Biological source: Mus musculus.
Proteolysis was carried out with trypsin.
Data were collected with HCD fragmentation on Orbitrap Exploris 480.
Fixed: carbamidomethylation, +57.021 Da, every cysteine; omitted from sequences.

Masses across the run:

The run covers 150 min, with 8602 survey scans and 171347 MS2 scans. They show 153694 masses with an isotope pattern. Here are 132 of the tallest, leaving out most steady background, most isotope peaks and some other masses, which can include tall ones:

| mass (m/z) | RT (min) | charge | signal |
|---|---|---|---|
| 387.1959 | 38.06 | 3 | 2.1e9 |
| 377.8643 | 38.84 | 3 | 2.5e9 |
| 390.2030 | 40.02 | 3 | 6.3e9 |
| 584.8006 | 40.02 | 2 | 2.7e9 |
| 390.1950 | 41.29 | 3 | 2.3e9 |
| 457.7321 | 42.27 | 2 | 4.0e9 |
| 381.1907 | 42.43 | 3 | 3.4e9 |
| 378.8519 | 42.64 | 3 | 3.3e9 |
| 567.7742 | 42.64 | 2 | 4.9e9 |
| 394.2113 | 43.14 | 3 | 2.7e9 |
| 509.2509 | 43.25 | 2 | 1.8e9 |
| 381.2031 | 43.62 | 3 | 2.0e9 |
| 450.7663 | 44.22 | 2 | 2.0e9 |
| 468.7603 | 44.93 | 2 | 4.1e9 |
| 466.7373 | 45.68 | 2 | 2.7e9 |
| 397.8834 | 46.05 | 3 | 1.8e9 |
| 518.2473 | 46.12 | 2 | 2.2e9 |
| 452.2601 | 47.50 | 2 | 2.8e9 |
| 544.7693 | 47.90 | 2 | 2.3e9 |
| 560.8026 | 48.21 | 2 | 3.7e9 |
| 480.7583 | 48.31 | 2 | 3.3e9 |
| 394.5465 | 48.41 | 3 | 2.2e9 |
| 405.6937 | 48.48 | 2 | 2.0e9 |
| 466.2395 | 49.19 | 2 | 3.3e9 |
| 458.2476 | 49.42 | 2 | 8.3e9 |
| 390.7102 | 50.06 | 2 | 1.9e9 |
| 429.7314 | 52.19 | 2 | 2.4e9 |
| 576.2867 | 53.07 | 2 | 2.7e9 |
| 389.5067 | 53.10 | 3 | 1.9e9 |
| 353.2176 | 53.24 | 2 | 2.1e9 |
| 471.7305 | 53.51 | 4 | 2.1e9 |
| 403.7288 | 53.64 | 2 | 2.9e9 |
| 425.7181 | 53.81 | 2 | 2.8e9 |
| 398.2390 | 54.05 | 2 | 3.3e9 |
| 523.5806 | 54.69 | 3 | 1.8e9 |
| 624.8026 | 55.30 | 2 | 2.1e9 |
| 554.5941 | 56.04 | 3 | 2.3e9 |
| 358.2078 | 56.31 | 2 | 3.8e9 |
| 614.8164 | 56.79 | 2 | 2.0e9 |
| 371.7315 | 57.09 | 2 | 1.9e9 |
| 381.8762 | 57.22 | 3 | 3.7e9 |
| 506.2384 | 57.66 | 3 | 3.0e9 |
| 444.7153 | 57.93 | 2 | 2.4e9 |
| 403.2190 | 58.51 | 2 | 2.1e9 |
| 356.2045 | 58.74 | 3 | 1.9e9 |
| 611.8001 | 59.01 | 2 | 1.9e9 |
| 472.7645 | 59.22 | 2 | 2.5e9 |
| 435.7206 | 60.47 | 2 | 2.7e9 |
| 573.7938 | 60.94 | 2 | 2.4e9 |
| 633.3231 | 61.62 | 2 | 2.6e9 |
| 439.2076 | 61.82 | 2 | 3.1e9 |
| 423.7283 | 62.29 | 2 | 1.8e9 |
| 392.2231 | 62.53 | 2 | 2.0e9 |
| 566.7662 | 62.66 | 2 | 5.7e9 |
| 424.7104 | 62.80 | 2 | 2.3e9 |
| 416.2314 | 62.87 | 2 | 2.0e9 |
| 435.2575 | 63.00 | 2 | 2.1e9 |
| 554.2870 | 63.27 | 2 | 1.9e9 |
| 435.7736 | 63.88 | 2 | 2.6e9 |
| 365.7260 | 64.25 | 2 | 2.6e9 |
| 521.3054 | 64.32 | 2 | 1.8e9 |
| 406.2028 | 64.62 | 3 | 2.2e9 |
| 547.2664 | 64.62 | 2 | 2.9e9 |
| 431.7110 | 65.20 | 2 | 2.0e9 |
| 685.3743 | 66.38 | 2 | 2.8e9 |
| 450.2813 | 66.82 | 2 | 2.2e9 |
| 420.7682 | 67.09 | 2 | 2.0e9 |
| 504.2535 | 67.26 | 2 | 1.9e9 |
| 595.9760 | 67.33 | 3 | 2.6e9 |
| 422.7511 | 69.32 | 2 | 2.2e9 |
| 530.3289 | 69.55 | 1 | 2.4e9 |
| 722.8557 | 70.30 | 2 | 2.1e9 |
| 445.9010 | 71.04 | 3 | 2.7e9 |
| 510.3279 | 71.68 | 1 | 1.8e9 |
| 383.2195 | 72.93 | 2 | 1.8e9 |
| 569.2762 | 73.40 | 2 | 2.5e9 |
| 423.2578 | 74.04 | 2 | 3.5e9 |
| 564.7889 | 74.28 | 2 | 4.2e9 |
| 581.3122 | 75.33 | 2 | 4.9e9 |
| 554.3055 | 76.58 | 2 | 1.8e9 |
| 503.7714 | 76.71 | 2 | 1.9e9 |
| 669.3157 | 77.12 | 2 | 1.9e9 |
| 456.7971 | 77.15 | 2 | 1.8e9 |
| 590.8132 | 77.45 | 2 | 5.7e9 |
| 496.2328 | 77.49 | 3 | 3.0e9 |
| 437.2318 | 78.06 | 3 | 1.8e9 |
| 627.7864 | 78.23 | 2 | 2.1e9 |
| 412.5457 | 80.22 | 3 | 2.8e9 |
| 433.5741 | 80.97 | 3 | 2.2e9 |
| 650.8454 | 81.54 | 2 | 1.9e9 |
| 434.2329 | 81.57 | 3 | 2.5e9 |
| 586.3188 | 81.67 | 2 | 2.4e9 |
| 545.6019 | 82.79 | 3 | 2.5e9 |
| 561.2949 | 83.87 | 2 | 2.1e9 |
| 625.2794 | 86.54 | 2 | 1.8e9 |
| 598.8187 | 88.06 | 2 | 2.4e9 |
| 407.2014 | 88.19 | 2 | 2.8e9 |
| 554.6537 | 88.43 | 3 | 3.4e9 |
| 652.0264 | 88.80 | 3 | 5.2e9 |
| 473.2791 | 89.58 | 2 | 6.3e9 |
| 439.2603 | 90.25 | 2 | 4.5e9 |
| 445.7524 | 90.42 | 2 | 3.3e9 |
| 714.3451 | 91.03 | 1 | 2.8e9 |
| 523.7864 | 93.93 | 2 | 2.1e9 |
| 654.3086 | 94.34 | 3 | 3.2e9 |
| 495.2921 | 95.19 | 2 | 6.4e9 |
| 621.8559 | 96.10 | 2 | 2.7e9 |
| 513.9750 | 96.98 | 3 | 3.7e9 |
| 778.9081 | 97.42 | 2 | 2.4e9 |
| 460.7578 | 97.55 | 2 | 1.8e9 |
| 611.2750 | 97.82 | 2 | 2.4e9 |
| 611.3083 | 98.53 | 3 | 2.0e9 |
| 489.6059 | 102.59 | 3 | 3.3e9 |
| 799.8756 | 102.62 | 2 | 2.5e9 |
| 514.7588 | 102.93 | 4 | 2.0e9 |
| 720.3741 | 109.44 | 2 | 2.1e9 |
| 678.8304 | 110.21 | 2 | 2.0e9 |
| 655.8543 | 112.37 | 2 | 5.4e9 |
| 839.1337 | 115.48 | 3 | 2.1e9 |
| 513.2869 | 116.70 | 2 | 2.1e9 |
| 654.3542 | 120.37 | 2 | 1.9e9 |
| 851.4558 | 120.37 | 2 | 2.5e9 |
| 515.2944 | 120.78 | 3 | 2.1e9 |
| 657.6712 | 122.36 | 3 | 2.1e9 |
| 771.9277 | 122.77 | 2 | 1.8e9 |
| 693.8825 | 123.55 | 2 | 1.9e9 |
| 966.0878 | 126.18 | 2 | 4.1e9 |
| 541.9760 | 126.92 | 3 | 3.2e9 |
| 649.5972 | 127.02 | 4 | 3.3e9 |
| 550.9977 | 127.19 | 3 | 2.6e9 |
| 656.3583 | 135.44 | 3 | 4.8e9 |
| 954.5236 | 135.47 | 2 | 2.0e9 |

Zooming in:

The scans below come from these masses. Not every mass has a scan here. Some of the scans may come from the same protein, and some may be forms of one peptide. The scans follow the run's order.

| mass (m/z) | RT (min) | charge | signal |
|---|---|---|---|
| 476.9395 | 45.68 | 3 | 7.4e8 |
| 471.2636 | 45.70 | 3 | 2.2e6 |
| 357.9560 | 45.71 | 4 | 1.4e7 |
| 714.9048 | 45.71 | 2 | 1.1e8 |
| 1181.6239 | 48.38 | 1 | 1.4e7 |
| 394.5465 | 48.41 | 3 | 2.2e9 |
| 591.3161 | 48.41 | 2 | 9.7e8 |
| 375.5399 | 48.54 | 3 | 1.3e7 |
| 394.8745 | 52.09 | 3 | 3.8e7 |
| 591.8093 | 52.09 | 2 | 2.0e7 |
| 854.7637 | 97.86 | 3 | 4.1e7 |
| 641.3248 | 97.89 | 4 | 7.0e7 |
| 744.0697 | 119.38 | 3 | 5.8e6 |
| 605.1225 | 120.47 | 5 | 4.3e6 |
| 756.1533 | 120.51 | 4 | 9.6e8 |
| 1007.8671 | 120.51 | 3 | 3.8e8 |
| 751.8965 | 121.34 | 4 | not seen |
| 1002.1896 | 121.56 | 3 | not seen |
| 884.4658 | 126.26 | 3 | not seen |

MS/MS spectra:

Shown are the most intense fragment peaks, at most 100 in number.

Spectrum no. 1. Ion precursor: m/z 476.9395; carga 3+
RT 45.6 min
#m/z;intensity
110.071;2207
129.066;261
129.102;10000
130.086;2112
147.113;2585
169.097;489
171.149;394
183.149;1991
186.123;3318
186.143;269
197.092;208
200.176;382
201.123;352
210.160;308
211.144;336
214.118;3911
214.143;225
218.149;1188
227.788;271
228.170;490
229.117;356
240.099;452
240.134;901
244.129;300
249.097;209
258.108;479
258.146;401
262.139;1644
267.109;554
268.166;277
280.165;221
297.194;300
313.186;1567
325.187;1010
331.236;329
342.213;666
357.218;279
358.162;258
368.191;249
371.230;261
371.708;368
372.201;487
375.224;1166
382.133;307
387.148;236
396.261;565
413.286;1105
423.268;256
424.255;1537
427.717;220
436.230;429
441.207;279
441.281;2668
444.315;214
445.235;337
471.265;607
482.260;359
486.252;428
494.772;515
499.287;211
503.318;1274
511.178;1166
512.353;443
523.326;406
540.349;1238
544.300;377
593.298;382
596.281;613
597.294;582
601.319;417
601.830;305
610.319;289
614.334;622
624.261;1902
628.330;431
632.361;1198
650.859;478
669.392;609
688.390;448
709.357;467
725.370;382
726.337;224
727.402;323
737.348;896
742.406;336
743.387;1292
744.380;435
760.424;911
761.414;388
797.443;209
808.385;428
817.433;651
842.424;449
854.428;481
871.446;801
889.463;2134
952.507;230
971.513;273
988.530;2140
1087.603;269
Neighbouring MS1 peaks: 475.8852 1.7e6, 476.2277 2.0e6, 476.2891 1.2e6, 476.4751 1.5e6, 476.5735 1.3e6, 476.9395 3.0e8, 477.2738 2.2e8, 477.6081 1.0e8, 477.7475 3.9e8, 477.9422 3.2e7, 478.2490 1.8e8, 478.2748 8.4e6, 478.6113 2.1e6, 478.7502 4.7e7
Putative peptide: KVNVVEQEKIDK
Reliability: 99%
Alternative assignments: -
Peak identities:
ion	m/z
y1-H2O	129.10
y1-NH3	130.09
y1	147.11
internal-VN-CO	186.12
a2	200.18
internal-VE-CO	201.12
b2-H2O	210.16
b2-NH3	211.14
internal-VN	214.12
b2	228.17
internal-VE	229.12
internal-EQ-H2O	240.10
internal-EK-H2O	240.13
y2-H2O	244.13
internal-EQ	258.11
internal-EK	258.15
y2	262.14
internal-VNV	313.19
b3-NH3	325.19
b3	342.21
internal-EKI	371.23
y6-H2O^2	371.71
y6-NH3^2	372.20
y3	375.22
internal-EQE	387.15
a4	413.29
b4-H2O	423.27
b4-NH3	424.26
y7-H2O^2	436.23
b4	441.28
y7^2	445.24
precursor-NH3^3	471.27
y8-NH3^2	486.25
y8^2	494.77
internal-QEKI	499.29
y4	503.32
a5	512.35
b5-NH3	523.33
b5	540.35
y9^2	544.30
y10^2	601.32
y5	632.36
y11^2	650.86
b6	669.39
y6-H2O	742.41
y6-NH3	743.39
y6	760.42
b7	797.44
y7-H2O	871.45
y7	889.46
y8-NH3	971.51
y8	988.53
y9	1087.60
Probably mixed in: HEDELLAK (2+), giving y2 218.15, b2 267.11, y3 331.24, b3 382.13, y4 444.32, b4 511.18, b5 624.26, y6 688.39, b6 737.35, b7 808.39, y7 817.43

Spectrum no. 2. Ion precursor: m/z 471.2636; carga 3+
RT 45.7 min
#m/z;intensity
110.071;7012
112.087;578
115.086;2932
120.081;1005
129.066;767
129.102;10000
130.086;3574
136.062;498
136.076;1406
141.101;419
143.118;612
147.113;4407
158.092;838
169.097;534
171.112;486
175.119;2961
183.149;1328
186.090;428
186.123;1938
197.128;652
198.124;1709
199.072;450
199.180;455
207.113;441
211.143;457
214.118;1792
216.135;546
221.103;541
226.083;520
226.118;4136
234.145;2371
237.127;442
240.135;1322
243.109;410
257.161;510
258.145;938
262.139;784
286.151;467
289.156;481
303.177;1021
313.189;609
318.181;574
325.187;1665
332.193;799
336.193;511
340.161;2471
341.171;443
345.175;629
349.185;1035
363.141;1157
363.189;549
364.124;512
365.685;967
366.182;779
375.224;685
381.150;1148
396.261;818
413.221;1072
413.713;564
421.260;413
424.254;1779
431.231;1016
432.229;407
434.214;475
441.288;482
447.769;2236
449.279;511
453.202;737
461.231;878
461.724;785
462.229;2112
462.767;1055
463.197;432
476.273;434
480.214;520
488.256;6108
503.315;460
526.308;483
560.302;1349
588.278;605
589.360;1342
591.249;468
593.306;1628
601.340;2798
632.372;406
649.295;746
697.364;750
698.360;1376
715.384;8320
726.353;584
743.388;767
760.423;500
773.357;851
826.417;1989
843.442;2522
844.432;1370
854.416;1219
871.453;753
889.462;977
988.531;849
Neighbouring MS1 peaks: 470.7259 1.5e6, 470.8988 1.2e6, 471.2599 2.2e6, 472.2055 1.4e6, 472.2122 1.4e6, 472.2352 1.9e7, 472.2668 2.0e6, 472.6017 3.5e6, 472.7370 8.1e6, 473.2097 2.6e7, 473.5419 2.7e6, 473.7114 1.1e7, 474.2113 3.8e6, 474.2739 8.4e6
Putative peptide: no confident match

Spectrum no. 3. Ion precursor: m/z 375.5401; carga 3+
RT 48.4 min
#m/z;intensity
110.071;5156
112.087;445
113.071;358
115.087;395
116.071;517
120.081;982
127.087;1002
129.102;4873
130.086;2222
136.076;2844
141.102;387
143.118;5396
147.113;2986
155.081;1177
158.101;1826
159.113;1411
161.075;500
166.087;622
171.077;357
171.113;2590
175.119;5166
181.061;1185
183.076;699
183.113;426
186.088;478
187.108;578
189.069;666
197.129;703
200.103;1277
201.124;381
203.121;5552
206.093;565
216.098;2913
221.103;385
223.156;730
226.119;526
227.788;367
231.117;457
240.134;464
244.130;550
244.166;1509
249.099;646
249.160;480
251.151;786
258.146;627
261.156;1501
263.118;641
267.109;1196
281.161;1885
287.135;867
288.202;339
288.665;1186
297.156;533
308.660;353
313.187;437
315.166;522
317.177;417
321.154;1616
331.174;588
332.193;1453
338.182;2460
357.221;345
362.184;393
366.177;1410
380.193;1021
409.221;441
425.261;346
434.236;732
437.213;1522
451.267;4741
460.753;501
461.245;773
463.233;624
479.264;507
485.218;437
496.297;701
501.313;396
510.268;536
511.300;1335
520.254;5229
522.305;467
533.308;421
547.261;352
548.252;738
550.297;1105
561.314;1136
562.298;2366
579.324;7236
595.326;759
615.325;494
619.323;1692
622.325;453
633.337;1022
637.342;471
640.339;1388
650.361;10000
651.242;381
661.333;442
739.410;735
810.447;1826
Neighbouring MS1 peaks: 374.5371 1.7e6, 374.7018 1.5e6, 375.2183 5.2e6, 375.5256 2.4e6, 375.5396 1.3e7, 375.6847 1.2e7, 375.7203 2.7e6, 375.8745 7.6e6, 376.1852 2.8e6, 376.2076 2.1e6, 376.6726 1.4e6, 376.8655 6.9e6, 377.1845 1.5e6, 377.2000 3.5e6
Putative peptide: VSQAVEHINK
Reliability: 98%
Alternative assignments: -
Peak identities:
ion	m/z
imm. H	110.07
y1-H2O	129.10
y1-NH3	130.09
y1	147.11
a2	159.11
b2	187.11
y2-NH3	244.13
y2	261.16
b3-H2O	297.16
b3	315.17
y8-H2O^2	460.75
y8-NH3^2	461.25
y4	511.30
y5-H2O	622.33
y5	640.34
y6	739.41
y7	810.45

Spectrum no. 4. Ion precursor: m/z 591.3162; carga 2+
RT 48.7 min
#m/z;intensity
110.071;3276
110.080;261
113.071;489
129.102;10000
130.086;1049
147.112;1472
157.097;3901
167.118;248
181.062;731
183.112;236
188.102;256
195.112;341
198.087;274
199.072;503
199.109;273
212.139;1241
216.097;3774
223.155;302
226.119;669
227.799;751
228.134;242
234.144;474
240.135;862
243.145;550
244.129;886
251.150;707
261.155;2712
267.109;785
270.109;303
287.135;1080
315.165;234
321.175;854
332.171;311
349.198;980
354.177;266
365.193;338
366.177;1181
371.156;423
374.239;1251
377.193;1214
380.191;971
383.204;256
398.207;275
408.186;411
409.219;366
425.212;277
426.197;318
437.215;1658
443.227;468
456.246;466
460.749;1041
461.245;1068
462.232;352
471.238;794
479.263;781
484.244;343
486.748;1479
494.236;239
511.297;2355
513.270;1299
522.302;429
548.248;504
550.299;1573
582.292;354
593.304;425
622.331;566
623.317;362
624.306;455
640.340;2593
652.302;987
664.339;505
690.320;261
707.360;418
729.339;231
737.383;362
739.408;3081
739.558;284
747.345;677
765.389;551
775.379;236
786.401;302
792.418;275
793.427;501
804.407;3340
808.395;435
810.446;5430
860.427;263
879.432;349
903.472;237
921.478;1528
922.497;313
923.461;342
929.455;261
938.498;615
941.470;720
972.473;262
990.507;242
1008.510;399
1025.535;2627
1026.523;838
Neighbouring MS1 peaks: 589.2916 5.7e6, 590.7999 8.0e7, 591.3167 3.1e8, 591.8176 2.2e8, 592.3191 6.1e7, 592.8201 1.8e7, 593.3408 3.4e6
Compared with scan 3, this peptide measures about 57.02 Da heavier. Recurring here: scan 3's y1, y2, y4, y5, y6 and y7. Shifted by that mass: that scan's b2 to 244.13 (b3 here).
Putative peptide: GVSQAVEHINK
Reliability: 99%
Alternative assignments: -
Peak identities:
ion	m/z
imm. H	110.07
a2	129.10
y1-NH3	130.09
y1	147.11
b2	157.10
internal-SQ-CO	188.10
internal-SQ-H2O	198.09
internal-SQ	216.10
internal-HI-CO	223.16
b3-H2O	226.12
internal-IN	228.13
y2-H2O	243.15
b3	244.13
internal-HI	251.15
y2	261.16
internal-EH	267.11
internal-SQA	287.14
internal-VSQ	315.17
b4-H2O	354.18
internal-HIN	365.19
internal-VEH	366.18
y3	374.24
internal-EHI	380.19
b5-H2O	425.21
b5-NH3	426.20
internal-AVEH	437.22
b5	443.23
y8-H2O^2	460.75
b9^2	461.25
internal-VEHI	479.26
internal-EHIN	494.24
y4	511.30
y9^2	513.27
y5-H2O	622.33
y5-NH3	623.32
y5	640.34
y6	739.41
b8	808.40
y7	810.45
b9-H2O	903.47
b9	921.48
y8	938.50
y9-NH3	1008.51
y9	1025.54

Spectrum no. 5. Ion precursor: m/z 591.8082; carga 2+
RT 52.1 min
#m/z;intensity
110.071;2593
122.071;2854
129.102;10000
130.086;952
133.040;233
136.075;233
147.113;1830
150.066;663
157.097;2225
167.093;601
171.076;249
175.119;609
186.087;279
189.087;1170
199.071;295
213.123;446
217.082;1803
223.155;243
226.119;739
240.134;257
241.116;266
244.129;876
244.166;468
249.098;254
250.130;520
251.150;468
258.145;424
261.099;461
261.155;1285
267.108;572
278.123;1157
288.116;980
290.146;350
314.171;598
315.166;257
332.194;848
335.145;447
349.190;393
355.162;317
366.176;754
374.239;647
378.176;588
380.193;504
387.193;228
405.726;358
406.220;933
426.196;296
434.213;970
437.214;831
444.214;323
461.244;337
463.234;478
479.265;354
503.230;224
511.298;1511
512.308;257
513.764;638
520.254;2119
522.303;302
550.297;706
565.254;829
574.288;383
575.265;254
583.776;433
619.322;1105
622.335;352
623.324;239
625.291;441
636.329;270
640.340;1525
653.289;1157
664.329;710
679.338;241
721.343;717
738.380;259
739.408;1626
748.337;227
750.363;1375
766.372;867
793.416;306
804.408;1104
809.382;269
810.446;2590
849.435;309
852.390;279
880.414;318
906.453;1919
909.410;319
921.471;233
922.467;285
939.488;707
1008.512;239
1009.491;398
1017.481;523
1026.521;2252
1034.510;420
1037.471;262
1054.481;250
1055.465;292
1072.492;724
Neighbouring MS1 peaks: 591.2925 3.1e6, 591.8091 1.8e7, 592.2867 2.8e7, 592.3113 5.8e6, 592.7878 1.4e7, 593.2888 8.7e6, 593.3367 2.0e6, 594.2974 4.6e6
Compared with scan 4, the neutral mass is about 0.98 Da heavier. Recurring here: scan 4's b3, y1, y2, y3, y4, y5, y6 and y7. Moved by the same mass, divided by the ion's charge: that scan's b8 to 809.38, b9 to 922.47, y8 to 939.49, y9 to 1026.52, y9^2 to 513.76.
Putative peptide: GVSQ(deam)AVEHINK
Reliability: 99%
Alternative assignments: -
Peak identities:
ion	m/z
imm. H	110.07
a2	129.10
y1-NH3	130.09
y1	147.11
b2	157.10
internal-SQ(deam)-CO	189.09
internal-SQ(deam)-H2O	199.07
internal-SQ(deam)	217.08
internal-HI-CO	223.16
b3-H2O	226.12
b3	244.13
internal-EH-H2O	249.10
internal-HI	251.15
y2	261.16
internal-EH	267.11
internal-SQ(deam)A	288.12
b4-H2O	355.16
internal-VEH	366.18
y3	374.24
internal-EHI	380.19
y7^2	405.73
b5-H2O	426.20
internal-AVEH	437.21
y8-H2O^2	461.24
y4	511.30
y9^2	513.76
y5-H2O	622.34
y5	640.34
y6	739.41
y7-NH3	793.42
b8	809.38
y7	810.45
y8-H2O	921.47
b9	922.47
y8	939.49
y9-H2O	1008.51
y9-NH3	1009.49
y9	1026.52

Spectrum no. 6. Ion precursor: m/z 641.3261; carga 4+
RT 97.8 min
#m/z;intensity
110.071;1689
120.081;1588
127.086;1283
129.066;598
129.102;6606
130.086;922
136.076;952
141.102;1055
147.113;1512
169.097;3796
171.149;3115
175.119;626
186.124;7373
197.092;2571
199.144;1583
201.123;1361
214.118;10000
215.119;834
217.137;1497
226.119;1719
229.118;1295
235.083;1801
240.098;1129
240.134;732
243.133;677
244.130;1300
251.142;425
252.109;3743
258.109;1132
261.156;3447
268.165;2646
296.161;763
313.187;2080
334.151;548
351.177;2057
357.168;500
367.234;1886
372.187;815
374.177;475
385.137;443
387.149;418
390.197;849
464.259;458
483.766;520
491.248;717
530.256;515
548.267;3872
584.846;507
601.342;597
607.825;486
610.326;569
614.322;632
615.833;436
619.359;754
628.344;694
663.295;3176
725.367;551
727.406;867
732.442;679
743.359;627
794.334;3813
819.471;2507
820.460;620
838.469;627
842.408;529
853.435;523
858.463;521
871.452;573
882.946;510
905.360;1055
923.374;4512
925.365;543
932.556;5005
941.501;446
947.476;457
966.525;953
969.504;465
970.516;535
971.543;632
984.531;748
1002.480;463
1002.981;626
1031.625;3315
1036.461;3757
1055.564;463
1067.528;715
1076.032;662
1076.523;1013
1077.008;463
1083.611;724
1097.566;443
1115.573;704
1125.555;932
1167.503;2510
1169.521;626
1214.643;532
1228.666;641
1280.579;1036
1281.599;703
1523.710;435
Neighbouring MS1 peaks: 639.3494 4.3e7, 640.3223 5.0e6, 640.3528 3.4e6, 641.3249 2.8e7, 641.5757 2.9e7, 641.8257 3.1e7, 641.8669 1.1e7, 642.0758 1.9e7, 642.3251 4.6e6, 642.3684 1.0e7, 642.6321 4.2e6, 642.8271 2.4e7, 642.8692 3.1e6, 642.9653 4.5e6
Putative peptide: VNVVEQEKIDKLMIEMDGTENK
Reliability: 99%
Alternative assignments: -
Peak identities:
ion	m/z
y1-H2O	129.10
y1-NH3	130.09
y1	147.11
internal-VV-CO	171.15
a2	186.12
b2-NH3	197.09
internal-VV	199.14
internal-VE-CO	201.12
b2	214.12
internal-VE	229.12
internal-EQ-H2O	240.10
internal-IE	243.13
y2-NH3	244.13
internal-EQ	258.11
y2	261.16
b3-NH3	296.16
b3	313.19
y3-H2O	372.19
internal-MIE	374.18
internal-EQE	387.15
y3	390.20
y4	491.25
y5-H2O	530.26
y5	548.27
y6	663.30
y7	794.33
b14^2	820.46
y15^2	882.95
y8-H2O	905.36
y8	923.37
b16-H2O^2	941.50
y16^2	947.48
y17-NH3^2	1002.98
y9	1036.46
y19^2	1125.56
y10	1167.50
y11	1280.58
y13	1523.71

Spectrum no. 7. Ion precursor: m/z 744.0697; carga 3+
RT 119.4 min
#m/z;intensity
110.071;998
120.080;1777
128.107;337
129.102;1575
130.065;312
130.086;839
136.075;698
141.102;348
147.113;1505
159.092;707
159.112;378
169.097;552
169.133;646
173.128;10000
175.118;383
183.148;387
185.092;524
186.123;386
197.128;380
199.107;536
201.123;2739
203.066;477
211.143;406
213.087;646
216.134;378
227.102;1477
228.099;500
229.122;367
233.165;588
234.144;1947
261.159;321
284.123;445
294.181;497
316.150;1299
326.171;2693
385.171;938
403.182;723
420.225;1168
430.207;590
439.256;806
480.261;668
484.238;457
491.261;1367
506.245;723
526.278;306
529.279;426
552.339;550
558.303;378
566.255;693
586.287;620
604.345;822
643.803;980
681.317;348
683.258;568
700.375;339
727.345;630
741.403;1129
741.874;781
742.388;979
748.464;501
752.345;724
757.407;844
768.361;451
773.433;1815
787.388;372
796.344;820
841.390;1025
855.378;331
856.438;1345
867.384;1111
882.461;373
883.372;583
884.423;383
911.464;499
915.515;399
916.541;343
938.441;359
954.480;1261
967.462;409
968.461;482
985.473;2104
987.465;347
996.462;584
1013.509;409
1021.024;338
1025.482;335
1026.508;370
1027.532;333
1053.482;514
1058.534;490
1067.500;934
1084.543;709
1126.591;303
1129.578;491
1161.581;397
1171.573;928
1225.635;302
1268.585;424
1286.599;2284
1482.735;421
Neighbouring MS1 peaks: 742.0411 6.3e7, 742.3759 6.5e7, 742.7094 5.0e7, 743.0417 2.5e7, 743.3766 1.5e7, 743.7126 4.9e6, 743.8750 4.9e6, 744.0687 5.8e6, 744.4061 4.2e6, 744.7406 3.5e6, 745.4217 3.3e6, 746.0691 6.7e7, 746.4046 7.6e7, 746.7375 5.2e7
Putative peptide: PEVILPVPAFNVINGGSHAGNK
Reliability: 99%
Alternative assignments: -
Peak identities:
ion	m/z
imm. H	110.07
imm. F	120.08
y1-H2O	129.10
y1-NH3	130.09
y1	147.11
a2	199.11
b2	227.10
y2	261.16
internal-PVP	294.18
b3	326.17
internal-PAFN	430.21
b4	439.26
y5	526.28
internal-PAFNV	529.28
b5	552.34
y8	727.35
y15^2	741.87
b7	748.46
y9	841.39
b9	916.54
y10	954.48
y15	1482.74

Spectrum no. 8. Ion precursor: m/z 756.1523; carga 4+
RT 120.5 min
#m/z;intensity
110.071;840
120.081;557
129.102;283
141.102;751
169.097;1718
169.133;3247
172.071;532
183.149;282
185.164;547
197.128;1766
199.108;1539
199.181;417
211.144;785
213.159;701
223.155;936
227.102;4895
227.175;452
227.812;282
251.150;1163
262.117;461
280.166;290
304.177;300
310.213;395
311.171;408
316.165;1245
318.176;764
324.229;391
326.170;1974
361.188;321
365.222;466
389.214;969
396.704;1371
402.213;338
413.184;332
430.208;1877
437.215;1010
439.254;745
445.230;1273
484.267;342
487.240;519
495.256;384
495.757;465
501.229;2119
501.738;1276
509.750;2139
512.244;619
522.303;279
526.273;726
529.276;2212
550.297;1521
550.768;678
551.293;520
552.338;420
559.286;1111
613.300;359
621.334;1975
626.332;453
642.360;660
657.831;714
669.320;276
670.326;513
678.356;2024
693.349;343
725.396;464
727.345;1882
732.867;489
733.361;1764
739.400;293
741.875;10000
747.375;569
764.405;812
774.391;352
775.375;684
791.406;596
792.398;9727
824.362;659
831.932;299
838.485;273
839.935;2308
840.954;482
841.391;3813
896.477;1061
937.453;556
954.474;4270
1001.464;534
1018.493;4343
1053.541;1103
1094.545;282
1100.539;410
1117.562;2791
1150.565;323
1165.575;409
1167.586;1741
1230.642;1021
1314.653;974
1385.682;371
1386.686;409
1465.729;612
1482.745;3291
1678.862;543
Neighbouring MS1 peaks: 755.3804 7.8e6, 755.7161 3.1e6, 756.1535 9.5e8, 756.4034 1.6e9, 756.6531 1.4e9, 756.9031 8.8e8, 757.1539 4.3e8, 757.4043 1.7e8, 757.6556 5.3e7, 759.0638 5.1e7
Against scan 7, the neutral mass is about 791.39 Da heavier. Shared peaks include scan 7's y5, y8, y9, y10, y15 and y15^2. Shifted by that mass: scan 7's b2 to 1018.49 (b10 here), b3 to 1117.56 (b11 here), b4 to 1230.64 (b12 here).
Putative peptide: HIADLAGNPEVILPVPAFNVINGGSHAGNK
Reliability: 99%
Alternative assignments: -
Peak identities:
ion	m/z
imm. H	110.07
imm. F	120.08
y1-H2O	129.10
internal-PA-CO	141.10
internal-PA	169.10
internal-PV-CO	169.13
internal-GN	172.07
internal-LP-CO	183.15
internal-VI-CO	185.16
internal-PV	197.13
internal-PE-CO	199.11
internal-IL-CO	199.18
internal-LP	211.14
internal-VI	213.16
a2	223.16
internal-PE	227.10
internal-IL	227.18
b2	251.15
internal-FN	262.12
b3-H2O	304.18
internal-LPV	310.21
b6^2	311.17
internal-PAF	316.17
y3	318.18
internal-ILP	324.23
internal-PEV	326.17
internal-FNV	361.19
y4	389.21
b8^2	396.70
internal-PAFN	430.21
b4	437.22
internal-PEVI	439.25
b9^2	445.23
b10^2	509.75
a5	522.30
y5	526.27
internal-PAFNV	529.28
b5	550.30
b11-NH3^2	550.77
internal-PEVIL	552.34
b11^2	559.29
y6	613.30
b6	621.33
internal-PVPAFN	626.33
internal-PAFNVI	642.36
y13^2	657.83
y7	670.33
b7	678.36
y14^2	693.35
y8	727.35
y15-H2O^2	732.87
y15-NH3^2	733.36
y15^2	741.88
a8	764.41
b8-H2O	774.39
b8-NH3	775.38
y16^2	791.41
b8	792.40
y9-NH3	824.36
y17^2	839.94
y9	841.39
y18^2	896.48
y10-NH3	937.45
y10	954.47
b10-NH3	1001.46
b10	1018.49
y11	1053.54
b11-NH3	1100.54
b11	1117.56
y12-NH3	1150.57
y12	1167.59
b12	1230.64
y13	1314.65
y14	1385.68
y14+i	1386.69
y15-NH3	1465.73
y15	1482.75
y17	1678.86

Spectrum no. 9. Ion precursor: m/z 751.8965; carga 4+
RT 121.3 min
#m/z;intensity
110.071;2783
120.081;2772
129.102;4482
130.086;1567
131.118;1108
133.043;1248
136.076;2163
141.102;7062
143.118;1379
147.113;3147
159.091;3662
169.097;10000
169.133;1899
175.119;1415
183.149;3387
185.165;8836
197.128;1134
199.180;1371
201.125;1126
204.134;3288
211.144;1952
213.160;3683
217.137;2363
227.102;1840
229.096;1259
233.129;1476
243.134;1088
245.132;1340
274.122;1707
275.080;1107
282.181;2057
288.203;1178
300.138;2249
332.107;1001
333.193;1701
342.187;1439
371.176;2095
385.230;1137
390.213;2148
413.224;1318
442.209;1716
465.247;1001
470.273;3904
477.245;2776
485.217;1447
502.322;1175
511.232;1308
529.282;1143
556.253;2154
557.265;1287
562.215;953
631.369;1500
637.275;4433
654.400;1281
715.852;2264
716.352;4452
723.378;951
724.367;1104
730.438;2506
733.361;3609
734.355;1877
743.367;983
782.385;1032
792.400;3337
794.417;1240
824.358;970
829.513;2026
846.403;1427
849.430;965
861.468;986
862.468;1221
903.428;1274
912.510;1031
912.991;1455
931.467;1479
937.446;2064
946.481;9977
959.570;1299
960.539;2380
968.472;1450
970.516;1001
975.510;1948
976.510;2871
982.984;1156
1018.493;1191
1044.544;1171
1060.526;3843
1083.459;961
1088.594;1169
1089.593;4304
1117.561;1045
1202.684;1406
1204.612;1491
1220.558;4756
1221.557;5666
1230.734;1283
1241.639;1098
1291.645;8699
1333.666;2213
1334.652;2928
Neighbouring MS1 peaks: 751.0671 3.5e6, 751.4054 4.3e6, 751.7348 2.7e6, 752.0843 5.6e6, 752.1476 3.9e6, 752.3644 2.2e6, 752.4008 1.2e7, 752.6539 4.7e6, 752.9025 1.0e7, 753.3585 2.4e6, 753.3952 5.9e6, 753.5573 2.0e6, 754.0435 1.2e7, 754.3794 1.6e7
Putative peptide: none found

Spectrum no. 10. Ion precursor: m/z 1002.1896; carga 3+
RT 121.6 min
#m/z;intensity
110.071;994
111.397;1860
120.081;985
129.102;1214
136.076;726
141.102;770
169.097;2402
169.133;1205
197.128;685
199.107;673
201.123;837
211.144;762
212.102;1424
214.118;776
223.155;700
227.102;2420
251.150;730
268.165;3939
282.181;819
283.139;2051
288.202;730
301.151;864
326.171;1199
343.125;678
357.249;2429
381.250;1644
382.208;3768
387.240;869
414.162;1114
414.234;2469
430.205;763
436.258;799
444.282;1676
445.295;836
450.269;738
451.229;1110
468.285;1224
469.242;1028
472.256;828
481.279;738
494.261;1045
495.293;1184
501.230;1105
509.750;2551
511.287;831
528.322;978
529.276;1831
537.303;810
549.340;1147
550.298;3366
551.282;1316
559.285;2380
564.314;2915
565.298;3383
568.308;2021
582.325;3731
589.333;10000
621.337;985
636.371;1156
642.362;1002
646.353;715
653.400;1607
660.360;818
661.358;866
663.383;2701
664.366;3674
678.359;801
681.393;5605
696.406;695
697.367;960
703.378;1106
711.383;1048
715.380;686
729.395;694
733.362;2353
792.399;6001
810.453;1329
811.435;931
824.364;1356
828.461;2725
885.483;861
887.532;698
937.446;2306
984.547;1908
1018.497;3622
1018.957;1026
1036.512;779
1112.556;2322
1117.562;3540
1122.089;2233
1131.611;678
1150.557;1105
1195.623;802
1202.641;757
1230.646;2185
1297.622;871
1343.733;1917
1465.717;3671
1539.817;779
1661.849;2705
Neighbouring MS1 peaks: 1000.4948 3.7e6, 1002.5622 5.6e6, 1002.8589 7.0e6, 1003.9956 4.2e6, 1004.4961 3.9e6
Compared with scan 8, this peptide measures about 17.03 Da lighter. The peaks in common include that scan's b6, b7, b8, b10, b10^2, b11, b11^2 and b12. Shifted by that mass: scan 8's y3 to 301.15, y9 to 824.36, y10 to 937.45, y11 to 1036.51, y12 to 1150.56.
Putative peptide: HIADLAGNPEVILPVPAFNVINGGSHAGN(-nh3)K
Reliability: 60%
Alternative assignments: -
Peak identities:
ion	m/z
imm. H	110.07
imm. F	120.08
y1-H2O	129.10
a2	223.16
y2-NH3	227.10
b2	251.15
internal-VPA	268.17
y3-H2O	283.14
y3	301.15
internal-PEV	326.17
internal-PAFN	430.21
b10^2	509.75
internal-PAFNV	529.28
b5	550.30
b11^2	559.29
b6	621.34
internal-PAFNVI	642.36
b7	678.36
y15^2	733.36
b8	792.40
y9	824.36
y10	937.45
b10	1018.50
y11	1036.51
b11	1117.56
y12	1150.56
b12	1230.65
y13	1297.62
b13	1343.73
y15	1465.72
y17	1661.85

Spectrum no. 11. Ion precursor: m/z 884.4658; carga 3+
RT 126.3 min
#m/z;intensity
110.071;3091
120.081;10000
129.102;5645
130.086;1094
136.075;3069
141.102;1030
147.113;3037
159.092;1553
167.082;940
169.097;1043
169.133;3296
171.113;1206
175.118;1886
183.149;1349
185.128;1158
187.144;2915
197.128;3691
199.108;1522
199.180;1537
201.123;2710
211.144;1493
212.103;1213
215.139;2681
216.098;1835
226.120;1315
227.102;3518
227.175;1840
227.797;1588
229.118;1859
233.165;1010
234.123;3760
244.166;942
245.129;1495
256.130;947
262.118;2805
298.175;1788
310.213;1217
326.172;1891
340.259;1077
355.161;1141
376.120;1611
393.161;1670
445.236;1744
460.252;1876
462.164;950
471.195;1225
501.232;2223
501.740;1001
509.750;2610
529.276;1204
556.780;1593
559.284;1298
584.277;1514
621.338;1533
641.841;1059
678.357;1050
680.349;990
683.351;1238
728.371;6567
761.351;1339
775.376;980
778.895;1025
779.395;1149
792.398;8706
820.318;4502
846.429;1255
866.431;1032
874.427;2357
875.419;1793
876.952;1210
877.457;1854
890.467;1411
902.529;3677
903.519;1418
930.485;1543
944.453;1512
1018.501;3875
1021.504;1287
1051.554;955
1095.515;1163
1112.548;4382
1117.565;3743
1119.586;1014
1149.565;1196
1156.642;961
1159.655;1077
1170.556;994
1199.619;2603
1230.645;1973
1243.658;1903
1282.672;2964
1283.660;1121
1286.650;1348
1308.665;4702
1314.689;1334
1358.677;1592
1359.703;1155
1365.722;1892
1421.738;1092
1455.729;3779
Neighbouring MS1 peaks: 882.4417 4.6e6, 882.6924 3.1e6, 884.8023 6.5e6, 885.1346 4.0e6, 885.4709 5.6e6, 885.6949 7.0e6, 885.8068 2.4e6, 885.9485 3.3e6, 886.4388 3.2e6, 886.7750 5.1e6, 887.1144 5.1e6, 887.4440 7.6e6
Relative to scan 8, this peptide measures about 370.20 Da lighter. Shared peaks include scan 8's b7, b8, b9^2, b10, b10^2, b11, b11^2 and b12. Moved by the same mass: that scan's y9 to 471.20 (y5 here), y10 to 584.28 (y6 here), y11 to 683.35 (y7 here), y13 to 944.45 (y9 here), y15 to 1112.55 (y11 here).
Putative peptide: HIADLAGNPEVILPVPAFNVINGGSH
Reliability: 99%
Alternative assignments: -
Peak identities:
ion	m/z
imm. H	110.07
imm. F	120.08
internal-LPV	310.21
internal-PEV	326.17
b9^2	445.24
y5	471.20
b10-NH3^2	501.23
b10^2	509.75
internal-PAFNV	529.28
y11^2	556.78
b11^2	559.28
y6	584.28
b6	621.34
b7	678.36
y7	683.35
b8-NH3	775.38
b8	792.40
y9	944.45
b10	1018.50
y21^2	1051.55
y11-NH3	1095.52
y11	1112.55
b11	1117.57
b12	1230.65
y13	1308.67
y14	1421.74

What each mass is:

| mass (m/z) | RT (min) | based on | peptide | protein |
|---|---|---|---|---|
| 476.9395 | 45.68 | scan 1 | KVNVVEQEKIDK | Eno1 |
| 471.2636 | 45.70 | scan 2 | unknown | - |
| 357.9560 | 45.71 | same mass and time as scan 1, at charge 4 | KVNVVEQEKIDK | Eno1 |
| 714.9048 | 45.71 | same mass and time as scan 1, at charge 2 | KVNVVEQEKIDK | Eno1 |
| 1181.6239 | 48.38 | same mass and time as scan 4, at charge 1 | GVSQAVEHINK | Eno1 |
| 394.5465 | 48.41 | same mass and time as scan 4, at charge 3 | GVSQAVEHINK | Eno1 |
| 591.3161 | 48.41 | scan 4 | GVSQAVEHINK | Eno1 |
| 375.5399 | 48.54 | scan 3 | VSQAVEHINK | Eno1 |
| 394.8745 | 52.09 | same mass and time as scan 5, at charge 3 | GVSQ(deam)AVEHINK | Eno1 |
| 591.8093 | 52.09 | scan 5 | GVSQ(deam)AVEHINK | Eno1 |
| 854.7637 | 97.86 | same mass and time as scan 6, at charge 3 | VNVVEQEKIDKLMIEMDGTENK | Eno1 |
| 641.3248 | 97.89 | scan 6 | VNVVEQEKIDKLMIEMDGTENK | Eno1 |
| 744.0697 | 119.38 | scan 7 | PEVILPVPAFNVINGGSHAGNK | Eno1 |
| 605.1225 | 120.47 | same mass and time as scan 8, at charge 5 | HIADLAGNPEVILPVPAFNVINGGSHAGNK | Eno1 |
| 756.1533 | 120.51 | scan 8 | HIADLAGNPEVILPVPAFNVINGGSHAGNK | Eno1 |
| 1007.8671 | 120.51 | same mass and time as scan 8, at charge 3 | HIADLAGNPEVILPVPAFNVINGGSHAGNK | Eno1 |
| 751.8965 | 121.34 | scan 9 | unknown | - |
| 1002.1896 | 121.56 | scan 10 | HIADLAGNPEVILPVPAFNVINGGSHAGN(-nh3)K (uncertain) | Eno1, if the peptide is right |
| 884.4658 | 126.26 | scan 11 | HIADLAGNPEVILPVPAFNVINGGSH | Eno1 |

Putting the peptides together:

- Scans 1, 3, 4, 5, 6, 7, 8 and 11: 7 peptides of Alpha-enolase (Eno1, P17182). These scans cover residues 61-71, 81-103 and 133-162 of its 434 residues. Scan 10 may belong here too.